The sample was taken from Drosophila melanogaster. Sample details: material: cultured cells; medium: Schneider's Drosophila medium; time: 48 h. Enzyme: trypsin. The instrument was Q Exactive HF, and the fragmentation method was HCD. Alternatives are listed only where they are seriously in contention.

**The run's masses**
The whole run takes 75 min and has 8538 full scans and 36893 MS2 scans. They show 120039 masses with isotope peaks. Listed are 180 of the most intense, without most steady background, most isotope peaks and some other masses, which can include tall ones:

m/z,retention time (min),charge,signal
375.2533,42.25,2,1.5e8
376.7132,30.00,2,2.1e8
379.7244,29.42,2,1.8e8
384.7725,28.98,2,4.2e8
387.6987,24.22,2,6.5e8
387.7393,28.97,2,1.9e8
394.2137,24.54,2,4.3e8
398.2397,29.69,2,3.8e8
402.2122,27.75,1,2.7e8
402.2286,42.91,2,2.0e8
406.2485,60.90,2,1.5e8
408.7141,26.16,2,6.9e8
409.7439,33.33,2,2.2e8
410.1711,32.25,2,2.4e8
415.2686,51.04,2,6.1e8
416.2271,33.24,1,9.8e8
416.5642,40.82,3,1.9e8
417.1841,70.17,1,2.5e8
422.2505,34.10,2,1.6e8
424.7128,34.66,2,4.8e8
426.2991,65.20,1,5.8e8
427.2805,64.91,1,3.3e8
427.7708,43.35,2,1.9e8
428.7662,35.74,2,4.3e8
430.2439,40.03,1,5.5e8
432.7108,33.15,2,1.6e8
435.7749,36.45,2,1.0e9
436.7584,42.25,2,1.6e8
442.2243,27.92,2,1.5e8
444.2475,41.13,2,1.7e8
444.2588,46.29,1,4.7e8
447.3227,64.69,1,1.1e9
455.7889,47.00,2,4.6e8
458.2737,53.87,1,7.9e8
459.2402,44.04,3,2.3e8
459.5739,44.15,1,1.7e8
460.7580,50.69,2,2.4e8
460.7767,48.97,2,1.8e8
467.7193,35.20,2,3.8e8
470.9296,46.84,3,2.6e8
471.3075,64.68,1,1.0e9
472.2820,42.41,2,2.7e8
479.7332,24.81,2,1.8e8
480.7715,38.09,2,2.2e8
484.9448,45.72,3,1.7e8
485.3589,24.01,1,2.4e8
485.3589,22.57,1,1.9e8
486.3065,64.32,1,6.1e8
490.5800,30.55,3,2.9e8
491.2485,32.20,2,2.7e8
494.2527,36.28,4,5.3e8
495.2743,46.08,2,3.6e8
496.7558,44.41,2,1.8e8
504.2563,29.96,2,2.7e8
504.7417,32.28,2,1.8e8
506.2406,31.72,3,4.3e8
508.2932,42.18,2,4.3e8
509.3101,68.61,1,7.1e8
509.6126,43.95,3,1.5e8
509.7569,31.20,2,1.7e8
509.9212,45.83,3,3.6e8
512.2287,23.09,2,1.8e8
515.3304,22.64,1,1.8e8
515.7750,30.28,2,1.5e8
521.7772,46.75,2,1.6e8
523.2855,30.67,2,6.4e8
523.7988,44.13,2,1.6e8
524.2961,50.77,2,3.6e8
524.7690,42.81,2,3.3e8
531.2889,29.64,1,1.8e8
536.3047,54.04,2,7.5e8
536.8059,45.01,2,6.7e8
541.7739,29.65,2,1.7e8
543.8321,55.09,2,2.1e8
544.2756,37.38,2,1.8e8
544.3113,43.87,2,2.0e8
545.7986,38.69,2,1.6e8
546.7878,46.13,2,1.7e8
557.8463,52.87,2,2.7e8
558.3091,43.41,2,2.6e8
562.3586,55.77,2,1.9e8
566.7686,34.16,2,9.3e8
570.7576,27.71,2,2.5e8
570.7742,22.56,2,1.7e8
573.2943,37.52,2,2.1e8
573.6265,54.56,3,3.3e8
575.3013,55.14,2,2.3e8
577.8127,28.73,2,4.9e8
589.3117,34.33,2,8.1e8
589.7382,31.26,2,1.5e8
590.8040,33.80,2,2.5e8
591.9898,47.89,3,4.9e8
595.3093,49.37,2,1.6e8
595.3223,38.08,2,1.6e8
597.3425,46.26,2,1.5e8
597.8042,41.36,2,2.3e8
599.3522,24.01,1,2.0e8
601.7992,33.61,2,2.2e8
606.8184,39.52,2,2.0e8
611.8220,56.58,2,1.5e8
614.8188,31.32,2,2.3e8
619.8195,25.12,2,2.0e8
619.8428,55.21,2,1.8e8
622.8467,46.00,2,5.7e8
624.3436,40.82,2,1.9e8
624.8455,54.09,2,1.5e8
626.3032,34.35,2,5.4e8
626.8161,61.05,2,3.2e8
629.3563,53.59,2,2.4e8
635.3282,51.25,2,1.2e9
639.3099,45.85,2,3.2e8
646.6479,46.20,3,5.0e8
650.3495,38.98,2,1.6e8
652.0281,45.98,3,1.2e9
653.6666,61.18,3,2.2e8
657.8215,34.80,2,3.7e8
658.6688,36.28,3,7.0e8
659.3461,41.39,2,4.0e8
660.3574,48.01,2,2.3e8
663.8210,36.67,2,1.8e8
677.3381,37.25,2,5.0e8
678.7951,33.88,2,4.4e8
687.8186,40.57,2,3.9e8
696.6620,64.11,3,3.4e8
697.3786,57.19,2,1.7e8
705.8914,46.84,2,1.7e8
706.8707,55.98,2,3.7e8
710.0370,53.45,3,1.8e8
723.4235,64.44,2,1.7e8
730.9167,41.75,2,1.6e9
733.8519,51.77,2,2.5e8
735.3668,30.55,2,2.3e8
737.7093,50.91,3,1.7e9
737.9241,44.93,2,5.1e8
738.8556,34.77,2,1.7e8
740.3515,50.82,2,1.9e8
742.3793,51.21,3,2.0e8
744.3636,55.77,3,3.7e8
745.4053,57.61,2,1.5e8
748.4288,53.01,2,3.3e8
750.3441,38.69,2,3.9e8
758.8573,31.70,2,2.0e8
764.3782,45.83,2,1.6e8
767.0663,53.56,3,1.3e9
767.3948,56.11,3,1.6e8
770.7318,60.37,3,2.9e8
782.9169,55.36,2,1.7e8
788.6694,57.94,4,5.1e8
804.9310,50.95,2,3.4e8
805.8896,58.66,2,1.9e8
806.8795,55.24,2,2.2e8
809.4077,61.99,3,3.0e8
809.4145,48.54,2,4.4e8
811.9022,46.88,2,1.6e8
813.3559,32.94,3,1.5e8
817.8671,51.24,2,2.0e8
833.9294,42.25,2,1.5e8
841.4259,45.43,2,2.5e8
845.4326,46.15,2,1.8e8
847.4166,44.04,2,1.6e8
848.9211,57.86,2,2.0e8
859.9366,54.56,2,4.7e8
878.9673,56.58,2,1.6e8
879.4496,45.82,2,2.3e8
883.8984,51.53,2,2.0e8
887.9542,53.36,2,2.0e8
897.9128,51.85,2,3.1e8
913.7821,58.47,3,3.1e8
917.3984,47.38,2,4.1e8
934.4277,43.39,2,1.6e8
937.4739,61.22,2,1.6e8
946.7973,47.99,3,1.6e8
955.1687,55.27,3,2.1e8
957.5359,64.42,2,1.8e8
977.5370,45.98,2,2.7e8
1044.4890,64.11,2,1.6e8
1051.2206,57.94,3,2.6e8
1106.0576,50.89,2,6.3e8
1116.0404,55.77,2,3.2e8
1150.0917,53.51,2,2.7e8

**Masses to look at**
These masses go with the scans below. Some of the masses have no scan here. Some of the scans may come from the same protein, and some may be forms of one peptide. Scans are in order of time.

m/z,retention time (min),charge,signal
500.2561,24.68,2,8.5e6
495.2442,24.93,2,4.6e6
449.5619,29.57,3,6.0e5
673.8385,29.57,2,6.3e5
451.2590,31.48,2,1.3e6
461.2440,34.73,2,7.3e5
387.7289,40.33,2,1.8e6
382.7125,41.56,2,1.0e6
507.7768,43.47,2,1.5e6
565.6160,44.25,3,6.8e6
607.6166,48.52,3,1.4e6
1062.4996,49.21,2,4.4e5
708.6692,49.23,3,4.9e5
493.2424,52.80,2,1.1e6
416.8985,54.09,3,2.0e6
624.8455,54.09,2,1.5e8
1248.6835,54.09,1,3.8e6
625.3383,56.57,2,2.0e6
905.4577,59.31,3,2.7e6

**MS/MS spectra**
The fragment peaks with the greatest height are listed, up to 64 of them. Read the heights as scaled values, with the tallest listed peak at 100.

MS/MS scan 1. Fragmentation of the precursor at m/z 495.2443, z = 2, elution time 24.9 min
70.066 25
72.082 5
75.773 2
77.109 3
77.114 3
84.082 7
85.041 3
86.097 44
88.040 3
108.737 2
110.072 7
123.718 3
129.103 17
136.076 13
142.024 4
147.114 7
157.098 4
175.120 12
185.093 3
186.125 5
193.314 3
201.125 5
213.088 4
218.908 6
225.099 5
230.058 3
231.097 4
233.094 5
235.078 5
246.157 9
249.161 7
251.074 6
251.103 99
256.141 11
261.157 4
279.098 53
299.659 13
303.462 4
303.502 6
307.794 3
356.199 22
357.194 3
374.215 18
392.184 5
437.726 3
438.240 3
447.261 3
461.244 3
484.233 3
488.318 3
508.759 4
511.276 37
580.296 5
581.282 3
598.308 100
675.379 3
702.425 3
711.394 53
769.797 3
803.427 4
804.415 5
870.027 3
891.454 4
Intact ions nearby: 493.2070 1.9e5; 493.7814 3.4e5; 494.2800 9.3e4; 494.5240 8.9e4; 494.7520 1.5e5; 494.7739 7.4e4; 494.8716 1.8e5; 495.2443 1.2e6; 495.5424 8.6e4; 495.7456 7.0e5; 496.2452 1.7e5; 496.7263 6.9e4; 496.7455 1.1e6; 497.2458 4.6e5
Best match: DYLSHQAR (confident)
Source protein: LD41958p (Wdfy2, Q9VKW1)
Fragment assignments: 86.097 = imm L/I; 88.040 = a1; 110.072 = imm H; 136.076 = imm Y; 175.120 = y1; 201.125 = internal-LS; 225.099 = internal-SH; 246.157 = y2; 251.103 = a2; 256.141 = y4++; 279.098 = b2; 299.659 = y5++; 356.199 = y6++; 357.194 = y3-NH3; 374.215 = y3; 392.184 = b3; 437.726 = y7++; 511.276 = y4; 580.296 = y5-H2O; 581.282 = y5-NH3; 598.308 = y5; 711.394 = y6

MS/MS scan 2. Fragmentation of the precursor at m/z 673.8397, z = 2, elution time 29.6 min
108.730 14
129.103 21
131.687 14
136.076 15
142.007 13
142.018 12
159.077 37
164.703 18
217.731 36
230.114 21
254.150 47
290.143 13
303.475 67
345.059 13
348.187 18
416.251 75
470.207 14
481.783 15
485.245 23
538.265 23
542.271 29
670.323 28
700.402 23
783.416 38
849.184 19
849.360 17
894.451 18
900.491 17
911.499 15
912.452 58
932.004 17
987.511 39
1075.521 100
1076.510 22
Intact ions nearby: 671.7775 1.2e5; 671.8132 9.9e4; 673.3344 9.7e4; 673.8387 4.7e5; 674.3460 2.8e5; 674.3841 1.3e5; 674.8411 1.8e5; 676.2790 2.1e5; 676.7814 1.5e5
Best match: GTIYELQGHSNK (confident)
Source protein: LD41958p (Wdfy2, Q9VKW1)
Fragment assignments: 129.103 = y1-H2O; 136.076 = imm Y; 159.077 = b2; 254.150 = b3-H2O; 348.187 = y3; 485.245 = y4; 538.265 = y9++; 542.271 = y5; 670.323 = y6; 783.416 = y7; 894.451 = y8-H2O; 912.452 = y8; 1075.521 = y9

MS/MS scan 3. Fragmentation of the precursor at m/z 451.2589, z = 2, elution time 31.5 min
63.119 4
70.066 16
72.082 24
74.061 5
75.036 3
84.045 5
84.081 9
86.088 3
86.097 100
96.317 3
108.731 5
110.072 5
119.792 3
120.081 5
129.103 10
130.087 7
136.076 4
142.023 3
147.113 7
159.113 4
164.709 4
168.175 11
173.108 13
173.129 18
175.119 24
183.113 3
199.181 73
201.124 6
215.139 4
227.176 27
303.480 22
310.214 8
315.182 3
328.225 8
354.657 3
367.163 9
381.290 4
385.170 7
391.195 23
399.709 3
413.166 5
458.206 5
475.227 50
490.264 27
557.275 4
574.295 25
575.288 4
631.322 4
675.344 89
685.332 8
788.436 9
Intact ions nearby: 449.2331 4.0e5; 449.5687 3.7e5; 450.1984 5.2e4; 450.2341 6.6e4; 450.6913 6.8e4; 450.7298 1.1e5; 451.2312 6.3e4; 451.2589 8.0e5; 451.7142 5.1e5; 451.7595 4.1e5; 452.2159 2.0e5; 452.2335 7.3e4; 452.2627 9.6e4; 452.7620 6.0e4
Best match: LLTVGQDR (confident)
Source protein: LD41958p (Wdfy2, Q9VKW1)
Fragment assignments: 72.082 = imm V; 74.061 = imm T; 84.045 = imm Q-NH3; 86.097 = imm L/I; 173.129 = internal-TV-CO; 175.119 = y1; 183.113 = internal-TV-H2O; 199.181 = a2; 201.124 = internal-TV; 215.139 = internal-LT; 227.176 = b2; 310.214 = b3-H2O; 328.225 = b3; 475.227 = y4; 557.275 = y5-NH3; 574.295 = y5; 675.344 = y6

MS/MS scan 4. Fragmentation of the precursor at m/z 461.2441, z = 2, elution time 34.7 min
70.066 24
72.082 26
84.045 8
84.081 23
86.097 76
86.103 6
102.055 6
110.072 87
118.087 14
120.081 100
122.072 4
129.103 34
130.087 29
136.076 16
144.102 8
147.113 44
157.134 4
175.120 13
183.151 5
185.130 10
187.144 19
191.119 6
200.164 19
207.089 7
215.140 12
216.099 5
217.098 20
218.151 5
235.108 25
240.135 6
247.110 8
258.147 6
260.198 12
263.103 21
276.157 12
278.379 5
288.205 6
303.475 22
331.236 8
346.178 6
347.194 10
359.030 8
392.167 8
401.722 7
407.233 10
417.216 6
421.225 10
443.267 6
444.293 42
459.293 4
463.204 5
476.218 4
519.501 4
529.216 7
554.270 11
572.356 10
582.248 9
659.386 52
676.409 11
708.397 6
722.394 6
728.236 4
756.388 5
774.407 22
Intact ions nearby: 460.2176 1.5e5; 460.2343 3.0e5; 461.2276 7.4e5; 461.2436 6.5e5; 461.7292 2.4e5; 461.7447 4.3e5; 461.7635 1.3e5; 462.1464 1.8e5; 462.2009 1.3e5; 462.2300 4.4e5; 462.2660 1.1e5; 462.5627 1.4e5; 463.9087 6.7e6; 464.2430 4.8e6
Best match: FDSQGVLR (confident)
Source protein: Phosphoenolpyruvate carboxykinase [GTP] (Pepck1, P20007)
Fragment assignments: 72.082 = imm V; 84.045 = imm Q-NH3; 86.097 = imm L/I; 120.081 = imm F; 175.120 = y1; 235.108 = a2; 263.103 = b2; 288.205 = y2; 444.293 = y4; 572.356 = y5; 659.386 = y6; 774.407 = y7

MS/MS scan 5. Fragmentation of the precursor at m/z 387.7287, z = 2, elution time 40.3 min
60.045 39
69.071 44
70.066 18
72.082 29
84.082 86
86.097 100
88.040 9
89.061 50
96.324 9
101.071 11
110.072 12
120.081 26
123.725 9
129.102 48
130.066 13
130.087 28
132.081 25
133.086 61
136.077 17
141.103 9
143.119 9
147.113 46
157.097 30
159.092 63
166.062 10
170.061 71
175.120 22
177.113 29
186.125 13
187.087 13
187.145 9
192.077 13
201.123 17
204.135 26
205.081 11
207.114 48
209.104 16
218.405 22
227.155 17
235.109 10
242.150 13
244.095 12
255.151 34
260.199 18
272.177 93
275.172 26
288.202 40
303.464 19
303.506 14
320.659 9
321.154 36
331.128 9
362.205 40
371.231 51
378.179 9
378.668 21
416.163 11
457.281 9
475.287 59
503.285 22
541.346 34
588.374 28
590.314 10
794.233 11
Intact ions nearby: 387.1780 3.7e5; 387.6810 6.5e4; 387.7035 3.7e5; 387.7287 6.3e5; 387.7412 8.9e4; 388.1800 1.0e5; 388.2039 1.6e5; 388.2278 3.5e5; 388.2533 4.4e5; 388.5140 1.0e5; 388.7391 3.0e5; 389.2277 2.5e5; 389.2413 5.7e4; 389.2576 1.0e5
Best match: WILSAGK (confident)
Source protein: LD41958p (Wdfy2, Q9VKW1)
Fragment assignments: 60.045 = imm S; 84.082 = imm K-NH3; 86.097 = imm L/I; 129.102 = y1-H2O; 130.087 = y1-NH3; 147.113 = y1; 159.092 = imm W; 186.125 = y2-H2O; 204.135 = y2; 272.177 = a2; 275.172 = y3; 362.205 = y4; 457.281 = y5-H2O; 475.287 = y5; 588.374 = y6

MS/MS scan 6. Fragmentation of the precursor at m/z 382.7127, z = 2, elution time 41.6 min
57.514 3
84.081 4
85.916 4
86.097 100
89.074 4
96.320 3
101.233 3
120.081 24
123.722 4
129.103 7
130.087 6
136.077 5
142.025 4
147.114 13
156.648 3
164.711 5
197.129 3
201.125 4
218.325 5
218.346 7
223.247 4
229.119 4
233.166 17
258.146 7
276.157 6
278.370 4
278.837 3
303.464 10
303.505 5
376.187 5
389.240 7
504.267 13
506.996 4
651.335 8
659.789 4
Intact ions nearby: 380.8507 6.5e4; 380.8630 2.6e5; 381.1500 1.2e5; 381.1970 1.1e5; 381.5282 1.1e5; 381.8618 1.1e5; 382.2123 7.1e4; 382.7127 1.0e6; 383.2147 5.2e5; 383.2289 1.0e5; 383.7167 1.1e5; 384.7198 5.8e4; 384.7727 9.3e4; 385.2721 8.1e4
Best match: ISTTTNK (tentative)
Source protein: Flapper, isoform A (flap, Q9W294), if the peptide is right
Fragment assignments: 84.081 = imm K-NH3; 86.097 = imm L/I; 129.103 = y1-H2O; 130.087 = y1-NH3; 147.114 = y1; 201.125 = b2; 504.267 = b5; 651.335 = y6

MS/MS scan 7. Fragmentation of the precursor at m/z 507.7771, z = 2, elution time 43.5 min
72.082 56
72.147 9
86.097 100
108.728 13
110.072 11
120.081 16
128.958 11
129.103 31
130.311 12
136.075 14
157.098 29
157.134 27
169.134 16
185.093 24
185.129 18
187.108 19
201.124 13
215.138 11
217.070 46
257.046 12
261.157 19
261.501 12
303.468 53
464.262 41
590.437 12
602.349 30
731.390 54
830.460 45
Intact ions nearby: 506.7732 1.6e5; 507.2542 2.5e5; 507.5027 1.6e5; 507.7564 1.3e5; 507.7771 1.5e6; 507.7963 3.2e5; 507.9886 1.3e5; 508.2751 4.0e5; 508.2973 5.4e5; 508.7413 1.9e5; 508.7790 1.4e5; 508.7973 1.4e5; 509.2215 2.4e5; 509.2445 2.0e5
Best match: SPVEDLLNK (confident)
Source protein: COP9 signalosome complex subunit 8 (CSN8, Q7KTH8)
Fragment assignments: 72.082 = imm V; 86.097 = imm L/I; 129.103 = y1-H2O; 157.098 = a2; 185.093 = b2; 261.157 = y2; 464.262 = y8++; 602.349 = y5; 731.390 = y6; 830.460 = y7

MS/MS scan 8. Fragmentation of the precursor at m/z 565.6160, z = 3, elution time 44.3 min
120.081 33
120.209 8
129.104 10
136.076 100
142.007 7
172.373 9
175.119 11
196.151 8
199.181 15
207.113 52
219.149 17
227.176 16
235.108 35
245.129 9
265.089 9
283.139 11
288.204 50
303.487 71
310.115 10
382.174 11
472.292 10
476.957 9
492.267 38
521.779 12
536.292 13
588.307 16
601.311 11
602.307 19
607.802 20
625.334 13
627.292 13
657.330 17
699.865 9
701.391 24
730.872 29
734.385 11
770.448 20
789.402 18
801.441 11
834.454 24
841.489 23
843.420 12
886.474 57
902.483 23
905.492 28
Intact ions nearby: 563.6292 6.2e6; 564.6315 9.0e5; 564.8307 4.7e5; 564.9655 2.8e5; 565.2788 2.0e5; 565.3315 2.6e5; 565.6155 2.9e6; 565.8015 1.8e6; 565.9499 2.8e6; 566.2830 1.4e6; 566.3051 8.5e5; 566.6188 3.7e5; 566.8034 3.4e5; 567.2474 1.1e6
Best match: YAFVGDHAGQITM(+15.99)LR (confident)
Source protein: LD41958p (Wdfy2, Q9VKW1)
Fragment assignments: 120.081 = imm F; 136.076 = imm Y; 175.119 = y1; 207.113 = a2; 235.108 = b2; 288.204 = y2; 310.115 = internal-GDH; 382.174 = b3; 472.292 = y4-CH4SO; 521.779 = y9++; 536.292 = y4; 607.802 = y11++; 625.334 = y12-CH4SO++; 657.330 = y12++; 730.872 = y13++; 834.454 = y7; 841.489 = y8-CH4SO; 905.492 = y8

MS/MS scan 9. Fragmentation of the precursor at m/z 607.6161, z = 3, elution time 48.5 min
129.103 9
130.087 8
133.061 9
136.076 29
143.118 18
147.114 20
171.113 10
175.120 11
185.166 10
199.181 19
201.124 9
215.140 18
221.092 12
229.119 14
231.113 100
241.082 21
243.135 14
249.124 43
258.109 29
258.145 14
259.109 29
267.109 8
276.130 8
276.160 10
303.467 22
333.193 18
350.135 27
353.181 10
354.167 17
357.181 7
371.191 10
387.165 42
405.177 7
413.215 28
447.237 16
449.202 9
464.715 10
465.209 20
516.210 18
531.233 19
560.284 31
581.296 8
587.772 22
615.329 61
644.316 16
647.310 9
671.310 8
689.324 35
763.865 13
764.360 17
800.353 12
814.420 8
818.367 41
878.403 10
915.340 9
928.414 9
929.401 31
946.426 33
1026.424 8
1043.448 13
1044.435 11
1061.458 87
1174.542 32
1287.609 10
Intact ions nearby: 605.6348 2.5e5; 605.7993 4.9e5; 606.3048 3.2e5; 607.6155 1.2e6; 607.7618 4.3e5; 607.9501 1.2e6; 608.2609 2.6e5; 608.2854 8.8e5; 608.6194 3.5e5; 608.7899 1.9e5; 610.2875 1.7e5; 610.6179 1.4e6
Best match: EFQELLDQEEFHEK (confident)
Source protein: tRNA N(3)-methylcytidine methyltransferase (Dmel\CG34195, A1ZAY5)
Fragment assignments: 129.103 = y1-H2O; 130.087 = y1-NH3; 147.114 = y1; 201.124 = internal-LD-CO; 215.140 = internal-EL-CO; 229.119 = internal-LD; 243.135 = internal-EL; 249.124 = a2; 258.109 = internal-QE; 258.145 = y2-H2O; 259.109 = b2-H2O; 267.109 = internal-HE; 276.160 = y2; 353.181 = internal-QEL-H2O; 357.181 = internal-LDQ; 371.191 = internal-QEL; 387.165 = b3-H2O; 405.177 = b3; 413.215 = y3; 464.715 = y7-H2O++; 465.209 = y7-NH3++; 516.210 = b4-H2O; 531.233 = y8++; 560.284 = y4; 587.772 = y9++; 644.316 = y10++; 647.310 = b5; 671.310 = y5-H2O; 689.324 = y5; 763.865 = y12-H2O++; 764.360 = y12-NH3++; 800.353 = y6-H2O; 818.367 = y6; 928.414 = y7-H2O; 929.401 = y7-NH3; 946.426 = y7; 1043.448 = y8-H2O; 1044.435 = y8-NH3; 1061.458 = y8; 1174.542 = y9; 1287.609 = y10

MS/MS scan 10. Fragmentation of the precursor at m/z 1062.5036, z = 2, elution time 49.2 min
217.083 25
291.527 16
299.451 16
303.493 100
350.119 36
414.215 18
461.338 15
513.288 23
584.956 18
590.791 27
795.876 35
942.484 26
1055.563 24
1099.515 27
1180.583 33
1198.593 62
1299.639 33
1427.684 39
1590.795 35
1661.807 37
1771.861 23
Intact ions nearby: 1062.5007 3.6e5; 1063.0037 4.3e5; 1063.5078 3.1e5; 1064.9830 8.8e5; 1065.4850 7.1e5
Best match: HLYVGQENGTVTQYALSED (confident)
Source protein: LD41958p (Wdfy2, Q9VKW1)
Fragment assignments: 217.083 = internal-SE; 350.119 = y3; 414.215 = b3; 513.288 = b4; 590.791 = b11-H2O++; 795.876 = b14++; 1099.515 = b10; 1180.583 = b11-H2O; 1198.593 = b11; 1299.639 = b12; 1427.684 = b13; 1661.807 = b15

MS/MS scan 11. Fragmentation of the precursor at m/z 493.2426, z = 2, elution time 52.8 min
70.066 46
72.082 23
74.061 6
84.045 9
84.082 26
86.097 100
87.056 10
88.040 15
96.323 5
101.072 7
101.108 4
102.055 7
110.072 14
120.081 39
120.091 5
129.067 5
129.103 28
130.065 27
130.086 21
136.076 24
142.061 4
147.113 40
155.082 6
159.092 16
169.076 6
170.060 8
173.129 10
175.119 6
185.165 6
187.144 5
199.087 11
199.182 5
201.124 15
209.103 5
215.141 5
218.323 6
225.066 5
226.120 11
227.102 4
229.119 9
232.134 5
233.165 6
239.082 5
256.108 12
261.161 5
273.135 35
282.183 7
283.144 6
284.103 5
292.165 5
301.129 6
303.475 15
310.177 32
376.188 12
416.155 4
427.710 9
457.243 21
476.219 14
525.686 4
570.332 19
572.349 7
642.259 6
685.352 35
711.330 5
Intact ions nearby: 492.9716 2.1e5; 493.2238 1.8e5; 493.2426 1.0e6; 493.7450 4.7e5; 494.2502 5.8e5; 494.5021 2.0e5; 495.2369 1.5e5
Best match: NWDIFYK (confident)
Source protein: tRNA N(3)-methylcytidine methyltransferase (Dmel\CG34195, A1ZAY5)
Fragment assignments: 84.082 = imm K-NH3; 86.097 = imm L/I; 87.056 = a1; 88.040 = imm D; 101.108 = imm K; 120.081 = imm F; 129.103 = y1-H2O; 130.086 = y1-NH3; 136.076 = imm Y; 147.113 = y1; 159.092 = imm W; 201.124 = internal-DI-CO; 229.119 = internal-DI; 233.165 = internal-IF-CO; 261.161 = internal-IF; 273.135 = a2; 284.103 = b2-NH3; 292.165 = y2-H2O; 301.129 = b2; 310.177 = y2; 376.188 = internal-DIF; 416.155 = b3; 427.710 = y6-NH3++; 457.243 = y3; 570.332 = y4; 685.352 = y5

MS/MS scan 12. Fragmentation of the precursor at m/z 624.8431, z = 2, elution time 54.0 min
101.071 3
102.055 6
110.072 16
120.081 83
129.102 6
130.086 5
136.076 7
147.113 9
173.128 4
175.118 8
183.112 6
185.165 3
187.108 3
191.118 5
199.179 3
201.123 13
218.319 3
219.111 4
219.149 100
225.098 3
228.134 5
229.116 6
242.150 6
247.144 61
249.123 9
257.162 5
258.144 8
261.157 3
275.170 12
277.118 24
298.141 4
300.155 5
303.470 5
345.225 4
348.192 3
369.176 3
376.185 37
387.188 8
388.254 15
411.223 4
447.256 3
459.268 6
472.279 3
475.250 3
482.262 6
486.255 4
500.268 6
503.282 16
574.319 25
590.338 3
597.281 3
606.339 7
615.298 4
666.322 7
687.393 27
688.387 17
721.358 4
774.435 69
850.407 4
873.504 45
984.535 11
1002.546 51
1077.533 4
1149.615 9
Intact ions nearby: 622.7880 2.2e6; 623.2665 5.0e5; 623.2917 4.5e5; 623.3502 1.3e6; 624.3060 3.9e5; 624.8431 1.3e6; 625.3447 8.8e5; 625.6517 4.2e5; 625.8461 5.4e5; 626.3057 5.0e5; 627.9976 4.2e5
Best match: VFEVSLADLQK (confident)
Source protein: Small ribosomal subunit protein eS1 (RpS3A, P55830)
Fragment assignments: 101.071 = imm Q; 102.055 = imm E; 120.081 = imm F; 129.102 = y1-H2O; 130.086 = y1-NH3; 147.113 = y1; 173.128 = internal-SL-CO; 183.112 = internal-SL-H2O; 187.108 = internal-VS; 201.123 = internal-SL; 219.149 = a2; 229.116 = internal-EV; 242.150 = internal-LQ; 247.144 = b2; 249.123 = internal-FE-CO; 257.162 = y2-H2O; 258.144 = y2-NH3; 275.170 = y2; 277.118 = internal-FE; 300.155 = internal-LAD; 348.192 = a3; 376.185 = b3; 387.188 = internal-SLAD; 388.254 = y3; 475.250 = b4; 486.255 = y4-NH3; 503.282 = y4; 574.319 = y5; 774.435 = y7; 873.504 = y8; 984.535 = y9-H2O; 1002.546 = y9; 1149.615 = y10

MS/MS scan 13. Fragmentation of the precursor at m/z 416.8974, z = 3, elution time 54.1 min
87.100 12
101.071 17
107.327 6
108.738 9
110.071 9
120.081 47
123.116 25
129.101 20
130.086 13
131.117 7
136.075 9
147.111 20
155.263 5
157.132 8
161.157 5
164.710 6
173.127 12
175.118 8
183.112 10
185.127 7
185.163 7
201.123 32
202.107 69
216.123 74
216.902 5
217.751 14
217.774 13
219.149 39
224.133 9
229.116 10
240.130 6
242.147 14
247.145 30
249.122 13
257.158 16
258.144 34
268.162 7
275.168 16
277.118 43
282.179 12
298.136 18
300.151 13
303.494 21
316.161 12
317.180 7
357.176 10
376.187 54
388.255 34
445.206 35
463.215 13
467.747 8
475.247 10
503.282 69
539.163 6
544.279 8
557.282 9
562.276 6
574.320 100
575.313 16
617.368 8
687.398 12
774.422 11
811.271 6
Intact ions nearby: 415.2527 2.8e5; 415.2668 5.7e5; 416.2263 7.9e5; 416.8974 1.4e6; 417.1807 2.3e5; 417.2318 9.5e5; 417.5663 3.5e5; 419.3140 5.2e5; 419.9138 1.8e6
The same neutral mass as scan 12, in a different charge state and at about the same time. Recurring here: that scan's b3, b4, y1, y2, y3, y4, y5 and y7.
Best match: VFEVSLADLQK (fairly confident)
Source protein: Small ribosomal subunit protein eS1 (RpS3A, P55830)
Fragment assignments: 101.071 = imm Q; 120.081 = imm F; 129.101 = y1-H2O; 130.086 = y1-NH3; 147.111 = y1; 157.132 = internal-LA-CO; 173.127 = internal-SL-CO; 183.112 = internal-SL-H2O; 185.127 = internal-LA; 201.123 = internal-SL; 219.149 = a2; 229.116 = internal-EV; 242.147 = internal-LQ; 247.145 = b2; 249.122 = internal-FE-CO; 258.144 = y2-NH3; 275.168 = y2; 277.118 = internal-FE; 357.176 = internal-DLQ; 376.187 = b3; 388.255 = y3; 463.215 = internal-FEVS; 475.247 = b4; 503.282 = y4; 544.279 = b5-H2O; 557.282 = y5-NH3; 574.320 = y5; 575.313 = y10++; 687.398 = y6; 774.422 = y7

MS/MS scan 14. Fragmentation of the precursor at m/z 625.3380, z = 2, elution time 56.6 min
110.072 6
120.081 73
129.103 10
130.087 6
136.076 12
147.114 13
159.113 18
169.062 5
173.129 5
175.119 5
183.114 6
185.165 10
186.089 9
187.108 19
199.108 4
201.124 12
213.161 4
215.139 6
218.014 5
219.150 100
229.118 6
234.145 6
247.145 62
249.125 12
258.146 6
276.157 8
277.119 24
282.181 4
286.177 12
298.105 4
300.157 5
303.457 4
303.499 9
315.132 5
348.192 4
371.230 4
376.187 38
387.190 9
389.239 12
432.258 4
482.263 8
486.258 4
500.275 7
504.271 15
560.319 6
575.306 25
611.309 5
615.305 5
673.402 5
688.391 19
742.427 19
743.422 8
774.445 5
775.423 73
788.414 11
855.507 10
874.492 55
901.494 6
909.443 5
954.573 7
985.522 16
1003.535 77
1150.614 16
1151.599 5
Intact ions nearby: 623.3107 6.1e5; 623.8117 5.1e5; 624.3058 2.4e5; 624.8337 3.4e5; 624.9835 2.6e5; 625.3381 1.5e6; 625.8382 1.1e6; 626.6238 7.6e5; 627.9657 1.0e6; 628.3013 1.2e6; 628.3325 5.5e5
Relative to scan 12, this peptide measures about 0.99 Da heavier. Recurring here: that scan's b2, b3 and y1. Shifted by that mass: that scan's y2 to 276.157, y3 to 389.239, y4 to 504.271, y5 to 575.306, y7 to 775.423.
Best match: VFEVSLADLQ(+0.98)K (confident)
Source protein: Small ribosomal subunit protein eS1 (RpS3A, P55830)
Fragment assignments: 120.081 = imm F; 129.103 = y1-H2O; 130.087 = y1-NH3; 147.114 = y1; 159.113 = internal-VS-CO; 173.129 = internal-SL-CO; 183.114 = internal-SL-H2O; 187.108 = internal-VS; 201.124 = internal-SL; 219.150 = a2; 229.118 = internal-EV; 247.145 = b2; 249.125 = internal-FE-CO; 258.146 = y2-H2O; 276.157 = y2; 277.119 = internal-FE; 300.157 = internal-LAD; 348.192 = a3; 371.230 = y3-H2O; 376.187 = b3; 387.190 = internal-SLAD; 389.239 = y3; 486.258 = y4-H2O; 504.271 = y4; 575.306 = y5; 688.391 = y6; 775.423 = y7; 874.492 = y8; 985.522 = y9-H2O; 1003.535 = y9; 1150.614 = y10

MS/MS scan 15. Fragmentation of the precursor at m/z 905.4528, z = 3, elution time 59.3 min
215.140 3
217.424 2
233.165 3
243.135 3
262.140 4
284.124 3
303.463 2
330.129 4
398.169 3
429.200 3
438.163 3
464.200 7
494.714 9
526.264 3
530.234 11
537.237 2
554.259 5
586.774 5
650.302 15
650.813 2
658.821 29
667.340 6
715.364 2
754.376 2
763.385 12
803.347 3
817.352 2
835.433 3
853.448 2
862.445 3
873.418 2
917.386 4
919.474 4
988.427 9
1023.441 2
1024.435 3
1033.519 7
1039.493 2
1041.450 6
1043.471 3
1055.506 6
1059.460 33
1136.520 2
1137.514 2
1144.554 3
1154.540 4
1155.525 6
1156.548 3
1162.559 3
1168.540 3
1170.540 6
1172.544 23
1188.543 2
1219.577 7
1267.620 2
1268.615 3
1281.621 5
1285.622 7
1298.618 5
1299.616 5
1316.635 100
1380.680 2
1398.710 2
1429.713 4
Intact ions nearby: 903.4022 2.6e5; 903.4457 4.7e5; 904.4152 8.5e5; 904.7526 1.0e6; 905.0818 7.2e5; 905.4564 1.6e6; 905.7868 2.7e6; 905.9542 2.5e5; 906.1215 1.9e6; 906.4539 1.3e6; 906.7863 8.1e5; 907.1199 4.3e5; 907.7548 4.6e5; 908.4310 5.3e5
Best match: LEGSSDDVNAAILIPGENGVISVSDDK (confident)
Source protein: LD41958p (Wdfy2, Q9VKW1)
Fragment assignments: 215.140 = a2; 243.135 = b2; 262.140 = y2; 284.124 = internal-PGE; 330.129 = internal-DDV; 398.169 = internal-PGEN; 464.200 = y4; 554.259 = internal-PGENGV; 650.302 = y6; 658.821 = y13++; 715.364 = y14++; 763.385 = y7; 803.347 = b8; 862.445 = y8; 917.386 = b9; 919.474 = y9; 988.427 = b10; 1033.519 = y10; 1041.450 = b11-H2O; 1059.460 = b11; 1144.554 = y11-H2O; 1154.540 = b12-H2O; 1155.525 = b12-NH3; 1162.559 = y11; 1172.544 = b12; 1219.577 = y12; 1267.620 = b13-H2O; 1268.615 = b13-NH3; 1285.622 = b13; 1298.618 = y13-H2O; 1299.616 = y13-NH3; 1316.635 = y13; 1398.710 = b14; 1429.713 = y14

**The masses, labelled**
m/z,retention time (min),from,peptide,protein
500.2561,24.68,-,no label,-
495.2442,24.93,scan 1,DYLSHQAR,Wdfy2
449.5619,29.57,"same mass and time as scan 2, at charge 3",GTIYELQGHSNK,Wdfy2
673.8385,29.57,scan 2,GTIYELQGHSNK,Wdfy2
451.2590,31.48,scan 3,LLTVGQDR,Wdfy2
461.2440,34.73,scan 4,FDSQGVLR,Pepck1
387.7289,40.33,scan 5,WILSAGK,Wdfy2
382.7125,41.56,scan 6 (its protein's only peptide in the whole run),ISTTTNK (uncertain),"flap, if the peptide is right (rests on one peptide)"
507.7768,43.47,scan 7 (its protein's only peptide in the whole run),SPVEDLLNK,CSN8 (rests on one peptide)
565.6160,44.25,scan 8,YAFVGDHAGQITM(+15.99)LR,Wdfy2
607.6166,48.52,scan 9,EFQELLDQEEFHEK,tRNA N(3)-methylcytidine methyltransferase (A1ZAY5)
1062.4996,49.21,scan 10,HLYVGQENGTVTQYALSED,Wdfy2
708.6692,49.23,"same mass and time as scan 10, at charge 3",HLYVGQENGTVTQYALSED,Wdfy2
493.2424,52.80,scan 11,NWDIFYK,tRNA N(3)-methylcytidine methyltransferase (A1ZAY5)
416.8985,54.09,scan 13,VFEVSLADLQK,RpS3A
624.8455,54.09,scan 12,VFEVSLADLQK,RpS3A
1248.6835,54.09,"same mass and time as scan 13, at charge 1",VFEVSLADLQK,RpS3A
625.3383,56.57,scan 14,VFEVSLADLQ(+0.98)K,RpS3A
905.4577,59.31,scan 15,LEGSSDDVNAAILIPGENGVISVSDDK,Wdfy2

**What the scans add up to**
- Scans 1, 2, 3, 5, 8, 10 and 15: 7 peptides of LD41958p (Wdfy2, Q9VKW1). These scans cover residues 28-54, 90-108, 117-124, 136-142, 177-191, 241-252 and 389-396 of its 408 residues.
- Scans 9 and 11: 2 peptides of tRNA N(3)-methylcytidine methyltransferase (Dmel\CG34195, A1ZAY5). These scans cover residues 48-54 and 70-83 of its 283 residues.